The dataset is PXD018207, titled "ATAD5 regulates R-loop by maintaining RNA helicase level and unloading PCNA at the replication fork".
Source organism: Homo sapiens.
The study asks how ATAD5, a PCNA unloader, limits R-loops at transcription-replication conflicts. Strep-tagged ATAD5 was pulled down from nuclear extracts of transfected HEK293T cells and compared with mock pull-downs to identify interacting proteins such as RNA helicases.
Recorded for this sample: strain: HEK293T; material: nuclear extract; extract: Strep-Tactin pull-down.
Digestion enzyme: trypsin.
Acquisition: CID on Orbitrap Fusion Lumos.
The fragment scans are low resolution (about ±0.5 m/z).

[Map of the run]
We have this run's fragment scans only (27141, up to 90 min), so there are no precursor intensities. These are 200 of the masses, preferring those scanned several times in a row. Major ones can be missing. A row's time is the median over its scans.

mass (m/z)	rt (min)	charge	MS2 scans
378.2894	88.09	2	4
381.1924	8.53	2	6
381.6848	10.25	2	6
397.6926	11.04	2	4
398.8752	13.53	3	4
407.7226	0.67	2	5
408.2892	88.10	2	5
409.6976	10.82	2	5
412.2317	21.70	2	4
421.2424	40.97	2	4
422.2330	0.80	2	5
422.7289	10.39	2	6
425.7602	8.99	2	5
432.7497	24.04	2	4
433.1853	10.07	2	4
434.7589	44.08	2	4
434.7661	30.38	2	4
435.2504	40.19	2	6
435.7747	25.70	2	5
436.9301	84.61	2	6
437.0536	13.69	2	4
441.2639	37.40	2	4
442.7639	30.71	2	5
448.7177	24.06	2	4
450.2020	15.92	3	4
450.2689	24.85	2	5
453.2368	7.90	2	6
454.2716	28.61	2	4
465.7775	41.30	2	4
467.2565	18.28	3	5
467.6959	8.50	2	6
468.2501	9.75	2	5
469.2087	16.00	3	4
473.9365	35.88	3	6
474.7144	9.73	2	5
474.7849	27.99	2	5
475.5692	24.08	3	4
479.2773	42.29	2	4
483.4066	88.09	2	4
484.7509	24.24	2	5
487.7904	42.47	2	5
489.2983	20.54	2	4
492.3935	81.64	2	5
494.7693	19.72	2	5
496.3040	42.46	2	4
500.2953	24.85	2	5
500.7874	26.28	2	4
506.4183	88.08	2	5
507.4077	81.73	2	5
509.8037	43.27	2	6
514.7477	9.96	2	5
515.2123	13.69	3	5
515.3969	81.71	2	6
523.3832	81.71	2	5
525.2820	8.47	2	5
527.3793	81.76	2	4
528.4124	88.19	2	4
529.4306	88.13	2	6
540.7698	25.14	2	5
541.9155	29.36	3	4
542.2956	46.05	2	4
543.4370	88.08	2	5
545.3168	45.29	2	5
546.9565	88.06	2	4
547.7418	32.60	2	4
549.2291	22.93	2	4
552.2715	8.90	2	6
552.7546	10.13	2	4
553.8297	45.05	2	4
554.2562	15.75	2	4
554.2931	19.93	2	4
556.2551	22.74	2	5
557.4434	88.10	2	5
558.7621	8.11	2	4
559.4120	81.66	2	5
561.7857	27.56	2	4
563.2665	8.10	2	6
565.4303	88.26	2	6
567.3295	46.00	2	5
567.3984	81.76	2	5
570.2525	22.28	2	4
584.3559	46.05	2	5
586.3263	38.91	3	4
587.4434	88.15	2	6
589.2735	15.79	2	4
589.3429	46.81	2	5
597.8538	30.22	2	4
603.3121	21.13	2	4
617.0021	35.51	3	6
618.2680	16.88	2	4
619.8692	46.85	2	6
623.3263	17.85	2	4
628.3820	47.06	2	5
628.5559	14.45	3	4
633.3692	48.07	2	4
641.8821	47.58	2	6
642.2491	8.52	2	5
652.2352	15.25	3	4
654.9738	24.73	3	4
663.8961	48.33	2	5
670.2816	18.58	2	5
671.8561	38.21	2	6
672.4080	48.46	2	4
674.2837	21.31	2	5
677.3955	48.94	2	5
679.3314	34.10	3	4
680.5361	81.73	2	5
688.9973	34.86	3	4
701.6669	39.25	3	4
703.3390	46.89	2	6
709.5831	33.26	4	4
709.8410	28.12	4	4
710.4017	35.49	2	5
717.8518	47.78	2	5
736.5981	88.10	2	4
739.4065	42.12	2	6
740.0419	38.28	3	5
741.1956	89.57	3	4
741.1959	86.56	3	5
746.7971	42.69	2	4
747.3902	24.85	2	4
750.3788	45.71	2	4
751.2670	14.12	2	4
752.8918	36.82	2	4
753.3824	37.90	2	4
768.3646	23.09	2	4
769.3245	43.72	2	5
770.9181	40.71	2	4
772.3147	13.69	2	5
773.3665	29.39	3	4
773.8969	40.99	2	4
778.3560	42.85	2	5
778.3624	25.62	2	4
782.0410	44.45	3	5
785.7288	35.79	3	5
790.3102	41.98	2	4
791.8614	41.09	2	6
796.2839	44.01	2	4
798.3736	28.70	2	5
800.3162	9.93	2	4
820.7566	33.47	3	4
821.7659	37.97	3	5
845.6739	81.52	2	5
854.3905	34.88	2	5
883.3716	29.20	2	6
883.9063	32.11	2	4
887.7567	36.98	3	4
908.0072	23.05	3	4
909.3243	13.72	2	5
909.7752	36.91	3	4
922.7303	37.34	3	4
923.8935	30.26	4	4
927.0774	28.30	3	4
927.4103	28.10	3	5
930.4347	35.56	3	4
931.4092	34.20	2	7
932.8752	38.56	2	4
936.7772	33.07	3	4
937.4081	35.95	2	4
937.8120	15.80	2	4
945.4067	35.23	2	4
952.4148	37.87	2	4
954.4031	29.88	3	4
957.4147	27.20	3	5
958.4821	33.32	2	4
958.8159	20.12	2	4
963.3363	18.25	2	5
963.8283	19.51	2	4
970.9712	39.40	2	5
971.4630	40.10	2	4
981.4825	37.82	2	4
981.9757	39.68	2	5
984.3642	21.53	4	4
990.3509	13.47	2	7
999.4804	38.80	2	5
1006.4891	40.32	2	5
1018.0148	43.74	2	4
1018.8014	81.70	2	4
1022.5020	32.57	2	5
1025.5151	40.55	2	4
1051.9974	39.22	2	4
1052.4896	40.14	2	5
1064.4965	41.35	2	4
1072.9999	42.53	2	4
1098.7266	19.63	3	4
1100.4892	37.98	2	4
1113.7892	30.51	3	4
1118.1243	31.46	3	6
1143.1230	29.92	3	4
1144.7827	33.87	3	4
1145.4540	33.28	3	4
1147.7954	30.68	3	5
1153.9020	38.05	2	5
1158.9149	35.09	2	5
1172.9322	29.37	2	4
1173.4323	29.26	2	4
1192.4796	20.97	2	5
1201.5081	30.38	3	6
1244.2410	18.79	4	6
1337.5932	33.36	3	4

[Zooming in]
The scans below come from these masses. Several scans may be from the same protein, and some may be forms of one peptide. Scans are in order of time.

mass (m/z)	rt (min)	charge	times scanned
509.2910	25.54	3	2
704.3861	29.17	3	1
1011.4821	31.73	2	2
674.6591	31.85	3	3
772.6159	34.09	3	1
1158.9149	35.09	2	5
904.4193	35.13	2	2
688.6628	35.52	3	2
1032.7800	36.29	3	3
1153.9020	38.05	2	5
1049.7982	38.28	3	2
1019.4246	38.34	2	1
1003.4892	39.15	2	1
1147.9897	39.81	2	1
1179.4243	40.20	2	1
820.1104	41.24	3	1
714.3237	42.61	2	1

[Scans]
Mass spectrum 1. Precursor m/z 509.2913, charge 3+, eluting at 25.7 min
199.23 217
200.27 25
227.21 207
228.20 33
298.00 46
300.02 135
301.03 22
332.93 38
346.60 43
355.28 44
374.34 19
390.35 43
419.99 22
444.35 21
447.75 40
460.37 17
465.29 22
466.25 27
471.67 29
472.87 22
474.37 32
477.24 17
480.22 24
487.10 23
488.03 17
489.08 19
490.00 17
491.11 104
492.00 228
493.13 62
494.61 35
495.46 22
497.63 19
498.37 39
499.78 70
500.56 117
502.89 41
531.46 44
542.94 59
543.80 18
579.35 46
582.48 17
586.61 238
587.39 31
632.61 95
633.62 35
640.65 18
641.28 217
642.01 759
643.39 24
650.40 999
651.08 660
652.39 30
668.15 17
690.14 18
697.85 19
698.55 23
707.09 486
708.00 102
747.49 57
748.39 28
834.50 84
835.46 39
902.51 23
Labelled peaks:
444.35: y4
531.46: y5 +S
747.49: y7 +DT
834.50: y8 +S
474.37: y9^2 +I
542.94: y10^2 +H
586.61: y11^2 +S
650.40: y12^2 +Q
707.09: y13^2 +L
227.21: b2 +IL
355.28: b3 +Q
579.35: b5 +SH
390.35: b7^2 +IS
447.75: b8^2 +D
498.37: b9^2 +T
199.23: a2
632.61: b12-17^2 or y6
641.28: b12^2 or y12-18^2
748.39: y7+i
835.46: y8+i
Potential peptides:
* ILQSHISDTSVVVK 99%
From: Keratin, type II cuticular Hb3 (KRT83, P78385) (or a close relative), a common contaminant

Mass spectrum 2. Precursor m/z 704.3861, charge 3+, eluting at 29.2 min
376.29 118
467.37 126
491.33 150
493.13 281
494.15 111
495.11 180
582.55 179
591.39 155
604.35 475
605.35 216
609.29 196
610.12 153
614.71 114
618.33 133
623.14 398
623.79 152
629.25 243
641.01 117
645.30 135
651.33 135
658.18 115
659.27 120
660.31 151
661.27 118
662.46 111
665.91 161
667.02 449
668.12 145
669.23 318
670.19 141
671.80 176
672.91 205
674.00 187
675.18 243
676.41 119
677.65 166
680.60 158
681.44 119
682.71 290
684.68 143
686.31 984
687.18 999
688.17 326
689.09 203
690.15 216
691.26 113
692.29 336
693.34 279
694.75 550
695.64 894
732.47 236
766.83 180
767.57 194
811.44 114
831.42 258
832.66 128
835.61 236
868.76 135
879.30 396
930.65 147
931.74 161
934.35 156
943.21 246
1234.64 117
Compared with scan 1, this peptide measures about 585.28 Da heavier. Shifted by that mass, divided by the ion's charge: that scan's y9^2 to 766.83 (y14^2 here), y10^2 to 835.61 (y15^2 here), y11^2 to 879.30 (y16^2 here), y12^2 to 943.21 (y17^2 here).
Labelled peaks:
376.29: y3 +NSR
491.33: y4 +D
604.35: y5 +L
732.47: y6 +K
831.42: y7 +V
930.65: y8 +V
609.29: y11^2 +TSV
667.02: y12^2 +D
766.83: y14^2 +IS
835.61: y15^2 +H
879.30: y16^2 +S
943.21: y17^2 +Q
629.25: y17^3
692.29: b6
591.39: b11^2
641.01: b12^2 +V
868.76: b16^2
605.35: y5+i
Potential peptides:
* ILQSHISDTSVVVKLDNSR 99%
From: Keratin, type II cuticular Hb3 (KRT83, P78385) (or a close relative), a common contaminant

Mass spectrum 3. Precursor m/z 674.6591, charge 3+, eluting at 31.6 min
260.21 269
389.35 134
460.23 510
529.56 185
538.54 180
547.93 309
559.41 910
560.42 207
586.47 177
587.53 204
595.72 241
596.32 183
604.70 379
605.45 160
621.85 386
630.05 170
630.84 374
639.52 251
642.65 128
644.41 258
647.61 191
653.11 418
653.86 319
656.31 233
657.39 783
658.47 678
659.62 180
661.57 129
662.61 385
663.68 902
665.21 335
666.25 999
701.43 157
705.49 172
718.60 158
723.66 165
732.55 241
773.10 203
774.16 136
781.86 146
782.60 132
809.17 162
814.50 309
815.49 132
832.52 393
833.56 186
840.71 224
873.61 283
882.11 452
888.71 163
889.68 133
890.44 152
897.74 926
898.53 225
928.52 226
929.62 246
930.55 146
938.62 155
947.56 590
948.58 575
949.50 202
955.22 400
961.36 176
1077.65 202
Labelled peaks:
260.21: y2 +IK
389.35: y3 +E
460.23: y4 +A
559.41: y5 +V
832.52: y7 +C(cam)I
947.56: y8 +D
547.93: y9^2 +M(ox)
604.70: y10^2 +N
661.57: y11^2 +L
840.71: y14^2 +SRD
897.74: y15^2 +N
955.22: y16^2 +D
701.43: b6
814.50: b7 +L
928.52: b8 +N
538.54: b9^2 +M(ox)
732.55: b12^2 +DC(cam)I
781.86: b13^2 +V
882.11: b15^2 +AE
938.62: b16^2 +I
773.10: b13-18^2
929.62: b16-18^2 or y8-18
560.42: y5+i
833.56: y7+i
Potential peptides:
* LDNSRDLNM(ox)DC(cam)IVAEIK 99%
From: Keratin, type II cuticular Hb3 (KRT83, P78385) (or a close relative), a common contaminant

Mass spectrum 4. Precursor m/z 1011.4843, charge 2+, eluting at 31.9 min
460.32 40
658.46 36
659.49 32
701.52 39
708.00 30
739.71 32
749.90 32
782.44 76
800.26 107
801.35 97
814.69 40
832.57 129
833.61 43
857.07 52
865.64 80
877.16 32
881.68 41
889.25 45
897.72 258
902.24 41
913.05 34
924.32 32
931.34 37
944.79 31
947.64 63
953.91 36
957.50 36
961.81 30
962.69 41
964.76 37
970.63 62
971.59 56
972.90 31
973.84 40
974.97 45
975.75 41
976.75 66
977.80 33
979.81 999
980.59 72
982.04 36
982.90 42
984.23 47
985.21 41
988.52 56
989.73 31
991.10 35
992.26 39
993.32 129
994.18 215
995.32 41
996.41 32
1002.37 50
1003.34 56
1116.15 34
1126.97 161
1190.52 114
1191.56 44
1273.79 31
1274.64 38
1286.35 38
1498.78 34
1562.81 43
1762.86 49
The same neutral mass as scan 3, at another charge and at about the same time. Recurring here: that scan's b6, y4, y7, y8 and y15^2.
Labelled peaks:
460.32: y4
832.57: y7 +C(cam)IV
947.64: y8 +D
897.72: y15^2
701.52: b6
1190.52: b10
1562.81: b13 +C(cam)IV
1762.86: b15 +AE
833.61: y7+i
Potential peptides:
* LDNSRDLNM(ox)DC(cam)IVAEIK 90%
From: Keratin, type II cuticular Hb3 (KRT83, P78385) (or a close relative), a common contaminant

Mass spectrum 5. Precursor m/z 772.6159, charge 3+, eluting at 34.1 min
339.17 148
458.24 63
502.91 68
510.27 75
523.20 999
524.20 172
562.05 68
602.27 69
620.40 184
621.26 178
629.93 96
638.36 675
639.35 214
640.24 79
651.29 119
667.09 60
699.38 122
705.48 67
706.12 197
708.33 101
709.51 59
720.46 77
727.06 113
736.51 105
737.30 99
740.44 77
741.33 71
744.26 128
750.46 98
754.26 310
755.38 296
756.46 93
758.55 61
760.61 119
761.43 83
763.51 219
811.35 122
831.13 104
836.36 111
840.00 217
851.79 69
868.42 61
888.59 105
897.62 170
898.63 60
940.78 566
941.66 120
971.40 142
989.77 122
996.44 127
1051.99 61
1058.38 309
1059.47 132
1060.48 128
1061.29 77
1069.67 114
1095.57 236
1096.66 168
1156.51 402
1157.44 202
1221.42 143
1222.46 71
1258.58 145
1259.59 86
Labelled peaks:
339.17: y2 +C(cam)C(cam)
523.20: y4 +PS
651.29: y5 +Q
811.35: y6 +C(cam)
971.40: y7 +C(cam)
1058.38: y8 +S
1221.42: y9 +Y
510.27: b4
638.36: b5 +Q
836.36: b7 +PT
996.44: b8 +C(cam)
1095.57: b9 +V
1258.58: b10 +Y
629.93: b10^2
897.62: b14^2
989.77: b16^2 +PS
1069.67: b17^2 +C(cam)
602.27: y9-18^2
620.40: b5-18
888.59: b14-18^2
524.20: y4+i
639.35: b5+i
1059.47: y8+i
1096.66: b9+i
1222.46: y9+i
1259.59: b10+i
Potential peptides:
* TTC(cam)FQPTC(cam)VYSC(cam)C(cam)QPSC(cam)C(cam) 99%
From: Keratin-associated protein 9-3 (KRTAP9-3, Q9BYQ3) (or a close relative), a common contaminant

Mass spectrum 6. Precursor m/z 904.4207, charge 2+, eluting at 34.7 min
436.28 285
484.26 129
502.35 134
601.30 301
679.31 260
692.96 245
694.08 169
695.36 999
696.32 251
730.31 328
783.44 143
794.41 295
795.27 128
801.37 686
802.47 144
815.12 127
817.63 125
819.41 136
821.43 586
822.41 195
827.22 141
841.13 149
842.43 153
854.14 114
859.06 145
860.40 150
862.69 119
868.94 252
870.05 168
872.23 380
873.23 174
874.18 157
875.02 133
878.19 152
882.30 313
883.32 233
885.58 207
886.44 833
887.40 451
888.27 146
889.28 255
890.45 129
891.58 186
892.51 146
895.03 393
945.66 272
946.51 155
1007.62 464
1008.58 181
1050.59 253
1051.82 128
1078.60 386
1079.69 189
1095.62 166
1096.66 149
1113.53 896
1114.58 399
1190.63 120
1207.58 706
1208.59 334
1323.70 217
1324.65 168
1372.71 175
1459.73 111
Labelled peaks:
436.28: y4
695.36: y6 +C(cam)V
794.41: y7 +V
1007.62: y9 +VN
1078.60: y10 +A
1207.58: y11 +E
502.35: b4
601.30: b5 +V
730.31: b6 +E
801.37: b7 +A
1113.53: b10 +VNV
1372.71: b12 +C(cam)V
1459.73: b13 +S
484.26: b4-18
783.44: b7-18
1095.62: b10-18
696.32: y6+i
795.27: y7+i
802.47: b7+i
1008.58: y9+i
1079.69: y10+i
1114.58: b10+i
1208.59: y11+i
Potential peptides:
* (ac)-LC(cam)EGVEAVNVC(cam)VSSSR 80%
From: Keratin, type II cuticular Hb3 (KRT83, P78385) (or a close relative), a common contaminant, if the peptide is right

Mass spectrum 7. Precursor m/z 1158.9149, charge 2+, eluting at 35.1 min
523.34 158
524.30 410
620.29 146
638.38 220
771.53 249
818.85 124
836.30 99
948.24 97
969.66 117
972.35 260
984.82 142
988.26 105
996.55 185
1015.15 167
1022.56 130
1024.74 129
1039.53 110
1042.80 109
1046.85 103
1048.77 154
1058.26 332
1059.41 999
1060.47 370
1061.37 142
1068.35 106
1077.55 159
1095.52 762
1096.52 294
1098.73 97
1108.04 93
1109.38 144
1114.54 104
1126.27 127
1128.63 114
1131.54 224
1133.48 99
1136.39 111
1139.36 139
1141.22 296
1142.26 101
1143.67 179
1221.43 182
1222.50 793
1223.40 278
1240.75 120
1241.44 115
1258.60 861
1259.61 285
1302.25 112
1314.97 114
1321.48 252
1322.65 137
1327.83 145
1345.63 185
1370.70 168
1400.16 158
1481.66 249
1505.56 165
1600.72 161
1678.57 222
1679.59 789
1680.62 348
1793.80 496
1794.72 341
Relative to scan 5, the neutral mass is about 0.99 Da heavier. The peaks in common include scan 5's b5, b7, b8, b9, b10 and y4.
Labelled peaks:
523.34: y4
972.35: y7 +C(cam)C(cam)Q(deam)
1059.41: y8 +S
1222.50: y9 +Y
1321.48: y10 +V
1481.66: y11 +C(cam)
1679.59: y13 +PT
638.38: b5
836.30: b7 +PT
996.55: b8 +C(cam)
1095.52: b9 +V
1258.60: b10 +Y
1345.63: b11 +S
1505.56: b12 +C(cam)
620.29: b5-18
1077.55: b9-18
1060.47: y8+i
1096.52: b9+i
1223.40: y9+i
1259.61: b10+i
1322.65: y10+i
1680.62: y13+i
Potential peptides:
* TTC(cam)FQPTC(cam)VYSC(cam)C(cam)Q(deam)PSC(cam)C(cam) 80%
From: Keratin-associated protein 9-3 (KRTAP9-3, Q9BYQ3) (or a close relative), a common contaminant, if the peptide is right

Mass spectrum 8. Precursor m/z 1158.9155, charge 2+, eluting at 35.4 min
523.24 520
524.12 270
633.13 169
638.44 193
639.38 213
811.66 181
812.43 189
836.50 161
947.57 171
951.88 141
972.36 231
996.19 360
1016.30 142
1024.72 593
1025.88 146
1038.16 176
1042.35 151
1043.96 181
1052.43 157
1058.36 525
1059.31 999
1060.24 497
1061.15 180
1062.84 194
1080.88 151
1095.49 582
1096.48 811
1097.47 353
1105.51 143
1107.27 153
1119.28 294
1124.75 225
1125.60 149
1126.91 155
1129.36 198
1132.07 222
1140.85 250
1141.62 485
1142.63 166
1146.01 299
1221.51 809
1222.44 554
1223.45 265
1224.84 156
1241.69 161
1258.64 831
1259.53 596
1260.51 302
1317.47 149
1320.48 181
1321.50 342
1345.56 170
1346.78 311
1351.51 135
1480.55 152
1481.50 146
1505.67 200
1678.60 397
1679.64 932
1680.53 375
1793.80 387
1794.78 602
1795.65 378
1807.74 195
Against scan 5, the neutral mass is about 0.99 Da heavier. Recurring here: scan 5's b5, b7, b9, b10 and y4.
Labelled peaks:
523.24: y4
812.43: y6 +C(cam)Q(deam)
972.36: y7 +C(cam)
1059.31: y8 +S
1222.44: y9 +Y
1321.50: y10 +V
1481.50: y11 +C(cam)
1679.64: y13 +PT
1807.74: y14 +Q
638.44: b5
836.50: b7 +PT
1095.49: b9 +C(cam)V
1258.64: b10 +Y
1345.56: b11 +S
1505.67: b12 +C(cam)
1794.78: b14 +C(cam)Q(deam)
1042.35: y8-17
1060.24: y8+i
1223.45: y9+i
1259.53: b10+i
1680.53: y13+i
1795.65: b14+i
Potential peptides:
* TTC(cam)FQPTC(cam)VYSC(cam)C(cam)Q(deam)PSC(cam)C(cam) 85%
* TTC(cam)FQPTC(cam)VYSC(cam)C(cam)QPSC(cam)C(cam) as its M+1 isotope 10%
From: Keratin-associated protein 9-3 (KRTAP9-3, Q9BYQ3) (or a close relative), a common contaminant

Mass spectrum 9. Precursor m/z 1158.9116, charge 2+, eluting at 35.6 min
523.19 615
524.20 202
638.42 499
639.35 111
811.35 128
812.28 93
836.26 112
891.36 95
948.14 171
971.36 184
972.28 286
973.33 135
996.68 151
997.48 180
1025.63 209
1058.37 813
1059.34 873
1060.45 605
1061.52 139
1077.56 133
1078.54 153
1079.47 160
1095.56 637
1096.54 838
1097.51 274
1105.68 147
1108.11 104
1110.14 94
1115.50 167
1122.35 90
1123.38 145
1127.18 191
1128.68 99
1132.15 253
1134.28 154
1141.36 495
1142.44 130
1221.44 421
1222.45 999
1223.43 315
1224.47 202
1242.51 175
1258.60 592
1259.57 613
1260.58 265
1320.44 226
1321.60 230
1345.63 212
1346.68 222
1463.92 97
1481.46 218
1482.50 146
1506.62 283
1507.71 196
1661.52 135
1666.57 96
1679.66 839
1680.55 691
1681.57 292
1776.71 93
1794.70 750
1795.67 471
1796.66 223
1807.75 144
Labelled peaks:
523.19: y4
811.35: y6 +C(cam)Q
971.36: y7 +C(cam)
1058.37: y8 +S
1221.44: y9 +Y
1320.44: y10 +V
1807.75: y14
997.48: b8
1096.54: b9 +V
1259.57: b10 +Y
1346.68: b11 +S
1506.62: b12 +C(cam)
1666.57: b13 +C(cam)
1794.70: b14 +Q
1078.54: b9-18
1079.47: b9-17
1242.51: b10-17
1776.71: b14-18
524.20: y4+i
1097.51: b9+i
1260.58: b10+i
1321.60: y10+i
1507.71: b12+i
1795.67: b14+i
Potential peptides:
* TTC(cam)FQ(deam)PTC(cam)VYSC(cam)C(cam)QPSC(cam)C(cam) 30%
* TTC(cam)FQPTC(cam)VYSC(cam)C(cam)Q(deam)PSC(cam)C(cam) 10%
From: Keratin-associated protein 9-3 (KRTAP9-3, Q9BYQ3) (or a close relative), a common contaminant, if the peptide is right

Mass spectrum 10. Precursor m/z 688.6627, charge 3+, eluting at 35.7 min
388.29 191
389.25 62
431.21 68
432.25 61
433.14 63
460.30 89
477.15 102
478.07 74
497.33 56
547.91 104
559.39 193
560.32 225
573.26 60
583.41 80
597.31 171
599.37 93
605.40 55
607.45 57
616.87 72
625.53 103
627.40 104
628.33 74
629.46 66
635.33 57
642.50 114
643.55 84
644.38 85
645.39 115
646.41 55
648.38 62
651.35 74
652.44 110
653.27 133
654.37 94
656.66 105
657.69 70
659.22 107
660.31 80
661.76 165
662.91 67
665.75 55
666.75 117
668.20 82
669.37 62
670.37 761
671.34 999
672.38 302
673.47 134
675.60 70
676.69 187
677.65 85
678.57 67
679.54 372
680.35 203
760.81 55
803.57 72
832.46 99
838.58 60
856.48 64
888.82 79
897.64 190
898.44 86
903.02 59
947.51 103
Compared with scan 3, this peptide measures about 42.01 Da heavier. The peaks in common include scan 3's y4, y7, y8, y9^2, y11^2 and y15^2. Moved by the same mass, divided by the ion's charge: scan 3's b7 to 856.48, b15^2 to 903.02.
Labelled peaks:
460.30: y4
832.46: y7 +C(cam)IV
947.51: y8 +D
547.91: y9^2 +M(ox)
661.76: y11^2 +LN
897.64: y15^2
856.48: b7
616.87: b10^2 +NM(ox)D
903.02: b15^2
559.39: y5 or b9^2
Potential peptides:
* (ac)-LDNSRDLNM(ox)DC(cam)IVAEIK 85%
From: Keratin, type II cuticular Hb3 (KRT83, P78385) (or a close relative), a common contaminant

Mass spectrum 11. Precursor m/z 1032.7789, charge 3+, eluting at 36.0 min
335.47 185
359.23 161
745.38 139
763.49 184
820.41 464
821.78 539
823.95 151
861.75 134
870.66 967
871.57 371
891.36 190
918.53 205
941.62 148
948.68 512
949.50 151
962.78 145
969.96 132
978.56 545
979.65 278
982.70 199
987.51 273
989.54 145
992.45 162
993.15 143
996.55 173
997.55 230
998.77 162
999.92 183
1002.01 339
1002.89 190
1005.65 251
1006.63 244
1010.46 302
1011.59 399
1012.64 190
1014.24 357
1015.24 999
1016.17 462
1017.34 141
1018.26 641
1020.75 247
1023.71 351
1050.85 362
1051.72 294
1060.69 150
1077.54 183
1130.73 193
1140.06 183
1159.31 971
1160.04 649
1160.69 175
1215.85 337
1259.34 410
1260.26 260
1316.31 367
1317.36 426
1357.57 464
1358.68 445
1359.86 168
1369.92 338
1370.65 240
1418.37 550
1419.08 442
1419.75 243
Labelled peaks:
359.23: y3 +PSR
335.47: y6^2 +GPR
820.41: y7 +C(triox)
891.36: y8 +A
978.56: y9 +S
1077.54: y10 +V
821.78: y15^2
870.66: y16^2 +P
948.68: y17^2 +R
1050.85: y19^2 +GF
1130.73: y20^2 +C(cam)
1159.31: y21^2 +G
1215.85: y22^2 +I
1259.34: y23^2 +S
1316.31: y24^2 +N
997.55: b9
1357.57: b12 +GFR
1010.46: b18^2
1369.92: b25^2
1418.37: y26^2 or b26^2
979.65: y9+i
1358.68: b12+i
Potential peptides:
* TC(cam)GFNSIGC(cam)GFRPGNFSC(cam)VSAC(triox)GPRPSR 80%
From: Keratin, type II cuticular Hb3 (KRT83, P78385) (or a close relative), a common contaminant, if the peptide is right

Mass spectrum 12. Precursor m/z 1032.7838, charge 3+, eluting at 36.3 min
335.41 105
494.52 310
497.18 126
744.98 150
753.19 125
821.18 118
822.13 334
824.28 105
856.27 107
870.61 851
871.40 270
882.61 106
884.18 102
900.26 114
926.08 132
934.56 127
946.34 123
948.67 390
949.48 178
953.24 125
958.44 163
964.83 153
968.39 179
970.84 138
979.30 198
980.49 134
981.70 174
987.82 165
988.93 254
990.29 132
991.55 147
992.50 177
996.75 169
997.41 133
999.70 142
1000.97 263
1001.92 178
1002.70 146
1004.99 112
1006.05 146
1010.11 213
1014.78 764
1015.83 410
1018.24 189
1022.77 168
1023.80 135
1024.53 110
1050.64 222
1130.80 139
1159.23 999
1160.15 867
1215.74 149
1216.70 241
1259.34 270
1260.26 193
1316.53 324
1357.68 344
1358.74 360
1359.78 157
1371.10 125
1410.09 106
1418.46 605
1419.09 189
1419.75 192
Labelled peaks:
335.41: y6^2
900.26: y8 +AC(cam)
494.52: y9^2 +S
822.13: y15^2
870.61: y16^2 +P
948.67: y17^2 +R
1050.64: y19^2 +GF
1130.80: y20^2 +C(cam)
1159.23: y21^2 +G
1215.74: y22^2 +I
1259.34: y23^2 +S
1316.53: y24^2 +N
997.41: b9
1357.68: b12 +GFR
1006.05: b18^2
979.30: b9-18
1418.46: y26^2 or b26^2
980.49: b9-18+i
1358.74: b12+i
Potential peptides:
* TC(cam)GFNSIGC(cam)GFRPGNFSC(triox)VSAC(cam)GPRPSR 75%
From: Keratin, type II cuticular Hb3 (KRT83, P78385) (or a close relative), a common contaminant, if the peptide is right

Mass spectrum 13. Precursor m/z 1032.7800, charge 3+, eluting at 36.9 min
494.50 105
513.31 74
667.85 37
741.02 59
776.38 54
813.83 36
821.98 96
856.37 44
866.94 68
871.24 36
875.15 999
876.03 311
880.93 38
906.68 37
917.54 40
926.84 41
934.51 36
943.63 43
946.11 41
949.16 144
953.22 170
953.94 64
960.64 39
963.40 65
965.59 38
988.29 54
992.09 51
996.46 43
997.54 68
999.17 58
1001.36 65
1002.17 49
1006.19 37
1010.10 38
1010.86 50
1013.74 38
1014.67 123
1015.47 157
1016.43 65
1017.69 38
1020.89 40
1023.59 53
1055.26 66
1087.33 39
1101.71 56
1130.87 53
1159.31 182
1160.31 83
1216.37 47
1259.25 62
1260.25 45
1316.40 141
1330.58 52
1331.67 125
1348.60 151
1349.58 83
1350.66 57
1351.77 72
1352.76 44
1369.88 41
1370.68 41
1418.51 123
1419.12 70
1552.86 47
Labelled peaks:
875.15: y16^2
953.22: y17^2 +R
1159.31: y21^2
1259.25: y23^2 +SI
1316.40: y24^2 +N
988.29: b9
1348.60: b12 +GFR
1330.58: b12-18
1331.67: b12-17
1418.51: y26^2 or b26^2
1349.58: b12+i
Potential peptides:
* TC(cam)GFNSIGC(triox)GFRPGNFSC(cam)VSAC(cam)GPRPSR 40%
From: Keratin, type II cuticular Hb3 (KRT83, P78385) (or a close relative), a common contaminant, if the peptide is right

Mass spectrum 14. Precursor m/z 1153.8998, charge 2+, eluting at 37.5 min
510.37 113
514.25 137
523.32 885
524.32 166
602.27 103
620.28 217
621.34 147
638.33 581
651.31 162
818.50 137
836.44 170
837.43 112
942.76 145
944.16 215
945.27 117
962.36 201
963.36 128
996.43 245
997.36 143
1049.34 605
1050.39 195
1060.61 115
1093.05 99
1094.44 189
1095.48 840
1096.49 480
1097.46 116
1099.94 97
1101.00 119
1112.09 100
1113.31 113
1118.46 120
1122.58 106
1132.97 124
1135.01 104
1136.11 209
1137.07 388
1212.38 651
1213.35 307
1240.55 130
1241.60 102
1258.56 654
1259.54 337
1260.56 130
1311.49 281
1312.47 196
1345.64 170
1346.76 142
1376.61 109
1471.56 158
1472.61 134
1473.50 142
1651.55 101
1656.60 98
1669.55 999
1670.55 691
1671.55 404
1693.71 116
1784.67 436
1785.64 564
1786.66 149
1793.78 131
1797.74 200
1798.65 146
Against scan 5, the neutral mass is about 9.04 Da lighter. The peaks in common include scan 5's b4, b5, b7, b8, b9, b10, y4 and y5. Shifted by that mass: scan 5's y7 to 962.36, y8 to 1049.34, y9 to 1212.38.
Labelled peaks:
523.32: y4
651.31: y5 +Q
962.36: y7 +C(triox)C(cam)
1049.34: y8 +S
1212.38: y9 +Y
1311.49: y10 +V
1471.56: y11 +C(cam)
1669.55: y13 +PT
1797.74: y14 +Q
510.37: b4
638.33: b5 +Q
836.44: b7 +PT
996.43: b8 +C(cam)
1095.48: b9 +V
1258.56: b10 +Y
1345.64: b11 +S
1656.60: b13 +C(triox)C(cam)
1784.67: b14 +Q
1651.55: y13-18
620.28: b5-18
818.50: b7-18
1240.55: b10-18
524.32: y4+i
837.43: b7+i
963.36: y7+i
997.36: b8+i
1050.39: y8+i
1096.49: b9+i
1213.35: y9+i
1241.60: b10-18+i
1259.54: b10+i
1312.47: y10+i
1346.76: b11+i
1472.61: y11+i
1670.55: y13+i
1785.64: b14+i
1798.65: y14+i
Potential peptides:
* TTC(cam)FQPTC(cam)VYSC(triox)C(cam)QPSC(cam)C(cam) 90%
From: Keratin-associated protein 9-3 (KRTAP9-3, Q9BYQ3) (or a close relative), a common contaminant

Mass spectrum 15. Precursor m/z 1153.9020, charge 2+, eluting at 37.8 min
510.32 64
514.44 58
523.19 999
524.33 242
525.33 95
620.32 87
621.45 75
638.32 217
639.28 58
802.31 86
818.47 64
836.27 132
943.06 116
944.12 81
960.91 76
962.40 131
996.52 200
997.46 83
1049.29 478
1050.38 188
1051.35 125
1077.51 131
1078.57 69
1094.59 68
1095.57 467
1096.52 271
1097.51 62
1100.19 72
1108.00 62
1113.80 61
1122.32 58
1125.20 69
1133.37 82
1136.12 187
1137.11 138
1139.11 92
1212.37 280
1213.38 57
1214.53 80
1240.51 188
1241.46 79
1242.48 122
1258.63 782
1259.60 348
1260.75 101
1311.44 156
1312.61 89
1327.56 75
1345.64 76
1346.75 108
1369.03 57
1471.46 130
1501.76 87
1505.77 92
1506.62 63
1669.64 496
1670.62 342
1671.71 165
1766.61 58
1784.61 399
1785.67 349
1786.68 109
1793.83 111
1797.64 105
Same precursor as scan 14 and at about the same time. A modification may sit on another residue here, which would move the fragments between the two sites. Recurring here: that scan's y4, y7, y8, y9, y10, y11, y13 and y14.
Labelled peaks:
523.19: y4
802.31: y6 +C(triox)Q
962.40: y7 +C(cam)
1049.29: y8 +S
1212.37: y9 +Y
1311.44: y10 +V
1471.46: y11 +C(cam)
1669.64: y13 +PT
1797.64: y14 +Q
510.32: b4
638.32: b5 +Q
836.27: b7 +PT
996.52: b8 +C(cam)
1095.57: b9 +V
1258.63: b10 +Y
1345.64: b11 +S
1505.77: b12 +C(cam)
1784.61: b14 +C(triox)Q
620.32: b5-18
818.47: b7-18
1077.51: b9-18
1240.51: b10-18
1327.56: b11-18
1766.61: b14-18
524.33: y4+i
639.28: b5+i
997.46: b8+i
1050.38: y8+i
1096.52: b9+i
1213.38: y9+i
1259.60: b10+i
1312.61: y10+i
1506.62: b12+i
1670.62: y13+i
1785.67: b14+i
Potential peptides:
* TTC(cam)FQPTC(cam)VYSC(cam)C(triox)QPSC(cam)C(cam) 90%
From: Keratin-associated protein 9-3 (KRTAP9-3, Q9BYQ3) (or a close relative), a common contaminant

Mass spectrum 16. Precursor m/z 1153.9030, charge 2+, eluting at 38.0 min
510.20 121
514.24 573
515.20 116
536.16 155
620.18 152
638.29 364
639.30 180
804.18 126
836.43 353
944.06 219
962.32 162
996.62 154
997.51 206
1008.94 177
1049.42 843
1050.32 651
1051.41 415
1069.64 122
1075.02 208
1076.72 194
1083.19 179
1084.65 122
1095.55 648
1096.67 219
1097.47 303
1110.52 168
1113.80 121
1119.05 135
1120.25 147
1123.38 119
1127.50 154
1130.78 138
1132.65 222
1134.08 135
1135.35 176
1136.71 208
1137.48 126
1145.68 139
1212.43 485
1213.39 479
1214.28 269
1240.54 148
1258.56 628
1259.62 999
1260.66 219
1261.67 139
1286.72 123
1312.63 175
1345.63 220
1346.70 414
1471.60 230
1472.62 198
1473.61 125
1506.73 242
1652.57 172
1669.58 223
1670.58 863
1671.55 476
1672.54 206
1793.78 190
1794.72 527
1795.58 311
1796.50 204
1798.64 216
Labelled peaks:
514.24: y4
962.32: y7 +C(cam)C(cam)Q
1049.42: y8 +S
1212.43: y9 +Y
1471.60: y11 +C(cam)V
1669.58: y13 +PT
510.20: b4
638.29: b5 +Q
836.43: b7 +PT
1095.55: b9 +C(cam)V
1258.56: b10 +Y
1345.63: b11 +S
1793.78: b14 +C(cam)C(cam)Q
1652.57: y13-17
1240.54: b10-18
515.20: y4+i
639.30: b5+i
1050.32: y8+i
1096.67: b9+i
1472.62: y11+i
Potential peptides:
* TTC(cam)FQPTC(cam)VYSC(cam)C(cam)QPSC(triox)C(cam) 40%
From: Keratin-associated protein 9-3 (KRTAP9-3, Q9BYQ3) (or a close relative), a common contaminant, if the peptide is right

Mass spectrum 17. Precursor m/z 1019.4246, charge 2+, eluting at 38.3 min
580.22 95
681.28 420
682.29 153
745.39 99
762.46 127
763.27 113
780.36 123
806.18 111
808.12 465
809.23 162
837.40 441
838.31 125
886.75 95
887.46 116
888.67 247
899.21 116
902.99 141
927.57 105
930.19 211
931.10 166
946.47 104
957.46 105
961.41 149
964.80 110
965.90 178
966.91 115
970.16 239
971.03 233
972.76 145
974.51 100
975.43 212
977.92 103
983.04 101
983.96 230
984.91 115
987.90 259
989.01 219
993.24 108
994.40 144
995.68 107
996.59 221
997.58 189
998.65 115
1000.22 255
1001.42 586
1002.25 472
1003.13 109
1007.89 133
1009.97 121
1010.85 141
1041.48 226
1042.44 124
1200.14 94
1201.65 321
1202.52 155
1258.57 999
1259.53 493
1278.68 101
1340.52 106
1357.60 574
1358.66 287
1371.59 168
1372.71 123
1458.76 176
Labelled peaks:
681.28: y6
1041.48: y9 +GFR
1201.65: y10 +C(cam)
1258.57: y11 +G
1371.59: y12 +I
1458.76: y13 +S
580.22: b5
780.36: b7 +SI
1357.60: b12
762.46: b7-18
837.40: y7 or b8
682.29: y6+i
1042.44: y9+i
1202.52: y10+i
1259.53: y11+i
1358.66: b12+i
1372.71: y12+i
Potential peptides:
* TC(cam)GFNSIGC(cam)GFRPGNFSC(cam) 99%
From: Keratin, type II cuticular Hb3 (KRT83, P78385) (or a close relative), a common contaminant

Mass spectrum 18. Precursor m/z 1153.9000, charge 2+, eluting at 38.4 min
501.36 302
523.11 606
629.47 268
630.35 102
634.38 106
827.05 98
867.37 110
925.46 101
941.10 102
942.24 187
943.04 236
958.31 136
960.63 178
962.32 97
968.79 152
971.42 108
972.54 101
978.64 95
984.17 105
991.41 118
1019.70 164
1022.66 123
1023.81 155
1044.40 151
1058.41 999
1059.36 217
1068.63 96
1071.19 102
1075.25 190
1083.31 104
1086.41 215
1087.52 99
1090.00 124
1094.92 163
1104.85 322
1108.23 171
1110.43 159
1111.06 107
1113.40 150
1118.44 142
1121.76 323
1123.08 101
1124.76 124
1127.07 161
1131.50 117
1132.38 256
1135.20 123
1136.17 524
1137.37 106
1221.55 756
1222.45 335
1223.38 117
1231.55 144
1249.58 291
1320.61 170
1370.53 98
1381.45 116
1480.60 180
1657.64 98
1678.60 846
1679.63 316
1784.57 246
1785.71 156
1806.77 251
Labelled peaks:
523.11: y4
971.42: y7 +C(cam)C(cam)Q
1058.41: y8 +S
1221.55: y9 +Y
1320.61: y10 +V
1480.60: y11 +C(cam)
1678.60: y13 +PT
1806.77: y14 +Q
501.36: b4
629.47: b5 +Q
1086.41: b9
1249.58: b10 +Y
1784.57: b14
634.38: y5-17
1068.63: b9-18
1231.55: b10-18
630.35: b5+i
1059.36: y8+i
1087.52: b9+i
1222.45: y9+i
1679.63: y13+i
1785.71: b14+i
Potential peptides:
* TTC(triox)FQPTC(cam)VYSC(cam)C(cam)QPSC(cam)C(cam) 35%
From: Keratin-associated protein 9-3 (KRTAP9-3, Q9BYQ3) (or a close relative), a common contaminant, if the peptide is right

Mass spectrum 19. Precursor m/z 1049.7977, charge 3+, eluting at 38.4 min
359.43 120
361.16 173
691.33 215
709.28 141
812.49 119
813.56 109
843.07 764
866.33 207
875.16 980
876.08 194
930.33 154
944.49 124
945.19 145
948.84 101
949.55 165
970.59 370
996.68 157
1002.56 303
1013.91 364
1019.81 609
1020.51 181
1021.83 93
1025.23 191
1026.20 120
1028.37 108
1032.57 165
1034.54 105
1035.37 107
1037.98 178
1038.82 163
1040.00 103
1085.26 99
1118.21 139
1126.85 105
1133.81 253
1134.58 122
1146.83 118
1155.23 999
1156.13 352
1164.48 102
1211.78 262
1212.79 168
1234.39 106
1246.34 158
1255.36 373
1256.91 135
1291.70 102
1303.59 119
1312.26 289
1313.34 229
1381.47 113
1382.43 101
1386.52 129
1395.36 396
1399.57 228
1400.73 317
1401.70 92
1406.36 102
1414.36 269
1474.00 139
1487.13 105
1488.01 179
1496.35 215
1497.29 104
Labelled peaks:
359.43: y3 +PSR
1246.34: y11
875.16: y16^2
843.07: y23^3
1002.56: y27^3
361.16: b3 +(ac)-TC(cam)G
709.28: b6 +FNS
1399.57: b12
1395.36: b25^2
1487.13: b27^2 +PS
691.33: b6-18 or b12-18^2
Potential peptides:
* (ac)-TC(cam)GFNSIGC(cam)GFRPGNFSC(cam)VSAC(cam)GPRPSR 90%
From: Keratin, type II cuticular Hb3 (KRT83, P78385) (or a close relative), a common contaminant

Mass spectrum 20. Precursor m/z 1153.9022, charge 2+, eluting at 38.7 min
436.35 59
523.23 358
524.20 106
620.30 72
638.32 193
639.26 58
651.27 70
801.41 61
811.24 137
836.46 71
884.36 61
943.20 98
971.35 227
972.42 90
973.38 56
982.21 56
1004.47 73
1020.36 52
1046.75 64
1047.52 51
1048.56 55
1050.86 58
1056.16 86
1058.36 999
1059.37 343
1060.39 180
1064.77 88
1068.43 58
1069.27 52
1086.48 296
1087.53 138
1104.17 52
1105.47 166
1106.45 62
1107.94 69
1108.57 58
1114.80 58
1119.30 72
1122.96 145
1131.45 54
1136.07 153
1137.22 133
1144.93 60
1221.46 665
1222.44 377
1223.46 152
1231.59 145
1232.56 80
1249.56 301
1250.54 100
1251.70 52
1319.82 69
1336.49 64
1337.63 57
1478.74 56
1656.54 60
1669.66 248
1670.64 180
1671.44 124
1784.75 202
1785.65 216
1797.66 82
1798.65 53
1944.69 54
The same precursor as scan 15. A modification may sit on another residue here, which would move the fragments between the two sites. Shared peaks include that scan's b5, b7, b14, y4, y13 and y14.
Labelled peaks:
523.23: y4
651.27: y5 +Q
811.24: y6 +C(cam)
971.35: y7 +C(cam)
1058.36: y8 +S
1221.46: y9 +Y
1669.66: y13
1797.66: y14 +Q
1944.69: y15 +F
638.32: b5
836.46: b7 +PT
1086.48: b9 +C(triox)V
1249.56: b10 +Y
1336.49: b11 +S
1656.54: b13 +C(cam)C(cam)
1784.75: b14 +Q
620.30: b5-18
1068.43: b9-18
1231.59: b10-18
1478.74: b12-18
1144.93: p-18^2
524.20: y4+i
639.26: b5+i
972.42: y7+i
1059.37: y8+i
1087.53: b9+i
1222.44: y9+i
1250.54: b10+i
1337.63: b11+i
1670.64: y13+i
1785.65: b14+i
1798.65: y14+i
Potential peptides:
* TTC(cam)FQPTC(triox)VYSC(cam)C(cam)QPSC(cam)C(cam) 85%
From: Keratin-associated protein 9-3 (KRTAP9-3, Q9BYQ3) (or a close relative), a common contaminant

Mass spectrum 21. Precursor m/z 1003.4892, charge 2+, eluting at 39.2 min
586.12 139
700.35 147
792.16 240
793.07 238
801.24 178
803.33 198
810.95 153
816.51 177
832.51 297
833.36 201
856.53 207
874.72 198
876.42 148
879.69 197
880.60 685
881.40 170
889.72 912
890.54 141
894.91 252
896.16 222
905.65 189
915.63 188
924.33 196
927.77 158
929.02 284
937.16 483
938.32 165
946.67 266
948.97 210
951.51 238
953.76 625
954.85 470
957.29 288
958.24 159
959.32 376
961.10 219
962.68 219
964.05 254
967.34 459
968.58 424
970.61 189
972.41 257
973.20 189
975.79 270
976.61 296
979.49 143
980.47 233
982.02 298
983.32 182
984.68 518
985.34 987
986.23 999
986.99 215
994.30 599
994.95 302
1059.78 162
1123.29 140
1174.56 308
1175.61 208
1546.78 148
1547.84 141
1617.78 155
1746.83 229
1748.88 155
Against scan 4, this peptide measures about 15.99 Da lighter. Recurring here: that scan's y7. Moved by the same mass, divided by the ion's charge: that scan's b10 to 1174.56, b13 to 1546.78, b15 to 1746.83, y15^2 to 889.72.
Labelled peaks:
832.51: y7
889.72: y15^2
586.12: b5
1174.56: b10
1546.78: b13 +C(cam)IV
1617.78: b14 +A
1746.83: b15 +E
880.60: y15-18^2
994.30: p-18^2
833.36: y7+i
1175.61: b10+i
1547.84: b13+i
Potential peptides:
* LDNSRDLNMDC(cam)IVAEIK 99%
From: Keratin, type II cuticular Hb3 (KRT83, P78385) (or a close relative), a common contaminant

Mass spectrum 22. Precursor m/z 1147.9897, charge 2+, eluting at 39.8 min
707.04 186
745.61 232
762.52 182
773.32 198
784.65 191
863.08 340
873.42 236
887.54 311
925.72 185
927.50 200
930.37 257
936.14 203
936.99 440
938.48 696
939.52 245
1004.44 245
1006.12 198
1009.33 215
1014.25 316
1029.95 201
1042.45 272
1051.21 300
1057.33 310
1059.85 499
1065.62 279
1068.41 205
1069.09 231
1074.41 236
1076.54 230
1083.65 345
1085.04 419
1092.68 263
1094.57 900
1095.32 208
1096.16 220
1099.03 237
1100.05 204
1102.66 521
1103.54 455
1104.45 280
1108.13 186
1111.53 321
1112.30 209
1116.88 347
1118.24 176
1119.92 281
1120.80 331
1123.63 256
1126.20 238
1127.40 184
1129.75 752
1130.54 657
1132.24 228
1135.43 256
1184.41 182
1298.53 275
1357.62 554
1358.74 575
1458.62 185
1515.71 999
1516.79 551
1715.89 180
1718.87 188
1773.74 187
Relative to scan 17, this peptide measures about 257.13 Da heavier. Shared peaks include scan 17's b12. Moved by the same mass: scan 17's y6 to 938.48 (y9 here), y9 to 1298.53 (y12 here), y10 to 1458.62 (y13 here), y11 to 1515.71 (y14 here), y13 to 1715.89 (y16 here).
Labelled peaks:
938.48: y9
1094.57: y10 +R
1298.53: y12 +GF
1458.62: y13 +C(cam)
1515.71: y14 +G
1715.89: y16 +SI
1357.62: b12
1076.54: y10-18
762.52: b7-18
1184.41: b11-17
939.52: y9+i
1358.74: b12+i
1516.79: y14+i
Potential peptides:
* TC(cam)GFNSIGC(cam)GFRPGNFSC(cam)VSA 99%
From: Keratin, type II cuticular Hb3 (KRT83, P78385) (or a close relative), a common contaminant

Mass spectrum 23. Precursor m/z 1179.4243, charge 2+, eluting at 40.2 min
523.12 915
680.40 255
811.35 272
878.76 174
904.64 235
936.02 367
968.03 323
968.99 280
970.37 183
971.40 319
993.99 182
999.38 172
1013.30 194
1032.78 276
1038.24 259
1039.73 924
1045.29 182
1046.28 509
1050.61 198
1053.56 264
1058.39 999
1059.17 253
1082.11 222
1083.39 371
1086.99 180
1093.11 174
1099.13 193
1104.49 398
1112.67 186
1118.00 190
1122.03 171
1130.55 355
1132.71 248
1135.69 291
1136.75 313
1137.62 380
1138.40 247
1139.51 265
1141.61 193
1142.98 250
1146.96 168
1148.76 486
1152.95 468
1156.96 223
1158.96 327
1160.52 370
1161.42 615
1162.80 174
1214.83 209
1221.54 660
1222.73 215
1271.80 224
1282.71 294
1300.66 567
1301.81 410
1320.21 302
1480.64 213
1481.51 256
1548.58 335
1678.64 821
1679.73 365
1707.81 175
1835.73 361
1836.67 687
Compared with scan 5, the neutral mass is about 42.01 Da heavier. Recurring here: that scan's y4, y6, y7, y8 and y9. Moved by the same mass: scan 5's b5 to 680.40, b9 to 1137.62, b10 to 1300.66.
Labelled peaks:
523.12: y4
811.35: y6 +C(cam)Q
971.40: y7 +C(cam)
1058.39: y8 +S
1221.54: y9 +Y
1480.64: y11 +C(cam)V
1678.64: y13 +PT
680.40: b5
1137.62: b9
1300.66: b10 +Y
1707.81: b13 +SC(cam)C(cam)
1835.73: b14 +Q
1222.73: y9+i
1301.81: b10+i
1679.73: y13+i
Potential peptides:
* (ac)-TTC(cam)FQPTC(cam)VYSC(cam)C(cam)QPSC(cam)C(cam) 85%
From: Keratin-associated protein 9-3 (KRTAP9-3, Q9BYQ3) (or a close relative), a common contaminant

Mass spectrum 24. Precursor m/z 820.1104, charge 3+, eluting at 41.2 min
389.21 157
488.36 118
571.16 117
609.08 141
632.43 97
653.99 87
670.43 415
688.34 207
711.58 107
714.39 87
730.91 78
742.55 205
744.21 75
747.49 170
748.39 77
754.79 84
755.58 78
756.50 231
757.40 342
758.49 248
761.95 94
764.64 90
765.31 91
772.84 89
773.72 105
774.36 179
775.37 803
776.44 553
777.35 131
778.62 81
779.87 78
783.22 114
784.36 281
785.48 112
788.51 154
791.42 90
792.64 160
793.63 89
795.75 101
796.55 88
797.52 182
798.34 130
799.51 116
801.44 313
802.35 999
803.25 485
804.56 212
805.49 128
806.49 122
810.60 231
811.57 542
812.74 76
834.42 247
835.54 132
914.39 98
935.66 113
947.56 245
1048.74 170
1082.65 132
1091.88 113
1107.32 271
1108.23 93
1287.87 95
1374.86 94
Against scan 1, this peptide measures about 932.46 Da heavier. Recurring here: that scan's y7 and y8. Shifted by that mass, divided by the ion's charge: that scan's b3 to 1287.87 (b10 here), b8^2 to 914.39 (b15^2 here).
Labelled peaks:
632.43: y6
747.49: y7 +D
834.42: y8 +S
947.56: y9 +I
1091.88: y19^2
1287.87: b10
1374.86: b11 +S
688.34: b11^2
756.50: b12^2 +H
914.39: b15^2 +ISD
1107.32: b19^2
1048.74: b18-18^2
748.39: y7+i
835.54: y8+i
Potential peptides:
* LYEEEIRILQSHISDTSVVVK 90%
From: Keratin, type II cuticular Hb3 (KRT83, P78385) (or a close relative), a common contaminant

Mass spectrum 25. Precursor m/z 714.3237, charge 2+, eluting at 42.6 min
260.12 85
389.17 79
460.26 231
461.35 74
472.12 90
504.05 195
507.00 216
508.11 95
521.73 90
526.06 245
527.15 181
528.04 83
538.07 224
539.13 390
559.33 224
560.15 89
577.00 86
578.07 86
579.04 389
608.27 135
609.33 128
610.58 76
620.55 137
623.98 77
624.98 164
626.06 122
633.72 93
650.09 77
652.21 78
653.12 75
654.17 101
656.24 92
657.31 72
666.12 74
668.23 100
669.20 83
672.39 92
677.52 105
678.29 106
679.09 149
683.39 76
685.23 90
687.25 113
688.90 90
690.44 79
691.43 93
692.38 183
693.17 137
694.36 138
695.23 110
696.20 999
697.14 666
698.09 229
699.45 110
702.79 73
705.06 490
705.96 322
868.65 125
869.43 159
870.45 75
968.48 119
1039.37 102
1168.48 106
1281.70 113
Labelled peaks: none
Potential peptides: unidentified

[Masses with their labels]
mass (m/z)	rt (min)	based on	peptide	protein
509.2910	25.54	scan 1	ILQSHISDTSVVVK	KRT83 (or a close relative), a contaminant
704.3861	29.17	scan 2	ILQSHISDTSVVVKLDNSR	KRT83 (or a close relative), a contaminant
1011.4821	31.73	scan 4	LDNSRDLNM(ox)DC(cam)IVAEIK	KRT83 (or a close relative), a contaminant
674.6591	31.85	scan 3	LDNSRDLNM(ox)DC(cam)IVAEIK	KRT83 (or a close relative), a contaminant
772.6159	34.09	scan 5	TTC(cam)FQPTC(cam)VYSC(cam)C(cam)QPSC(cam)C(cam)	KRTAP9-3 (or a close relative), a contaminant
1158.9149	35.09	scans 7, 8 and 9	TTC(cam)FQPTC(cam)VYSC(cam)C(cam)Q(deam)PSC(cam)C(cam) (modification uncertain)	KRTAP9-3 (or a close relative), a contaminant
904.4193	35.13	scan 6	(ac)-LC(cam)EGVEAVNVC(cam)VSSSR (uncertain)	KRT83 (or a close relative), a contaminant, if the peptide is right
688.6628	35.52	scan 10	(ac)-LDNSRDLNM(ox)DC(cam)IVAEIK	KRT83 (or a close relative), a contaminant
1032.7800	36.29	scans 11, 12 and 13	TC(cam)GFNSIGC(cam)GFRPGNFSC(cam)VSAC(triox)GPRPSR (uncertain)	KRT83 (or a close relative), a contaminant, if the peptide is right
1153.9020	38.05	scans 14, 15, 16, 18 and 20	TTC(cam)FQPTC(cam)VYSC(triox)C(cam)QPSC(cam)C(cam)	KRTAP9-3 (or a close relative), a contaminant
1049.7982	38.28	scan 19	(ac)-TC(cam)GFNSIGC(cam)GFRPGNFSC(cam)VSAC(cam)GPRPSR	KRT83 (or a close relative), a contaminant
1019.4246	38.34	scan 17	TC(cam)GFNSIGC(cam)GFRPGNFSC(cam)	KRT83 (or a close relative), a contaminant
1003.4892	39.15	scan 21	LDNSRDLNMDC(cam)IVAEIK	KRT83 (or a close relative), a contaminant
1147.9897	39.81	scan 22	TC(cam)GFNSIGC(cam)GFRPGNFSC(cam)VSA	KRT83 (or a close relative), a contaminant
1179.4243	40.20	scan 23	(ac)-TTC(cam)FQPTC(cam)VYSC(cam)C(cam)QPSC(cam)C(cam)	KRTAP9-3 (or a close relative), a contaminant
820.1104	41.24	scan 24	LYEEEIRILQSHISDTSVVVK	KRT83 (or a close relative), a contaminant
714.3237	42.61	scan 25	not assigned	-

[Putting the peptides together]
- Scans 1, 2, 3, 4, 10, 17, 19, 21, 22 and 24: 7 peptides of Keratin, type II cuticular Hb3 (KRT83, P78385), a common contaminant. These scans cover residues 2-29 and 247-284 of its 493 residues. 2 of the peptides could also come from a close relative. Scans 6, 11, 12 and 13 may belong here too.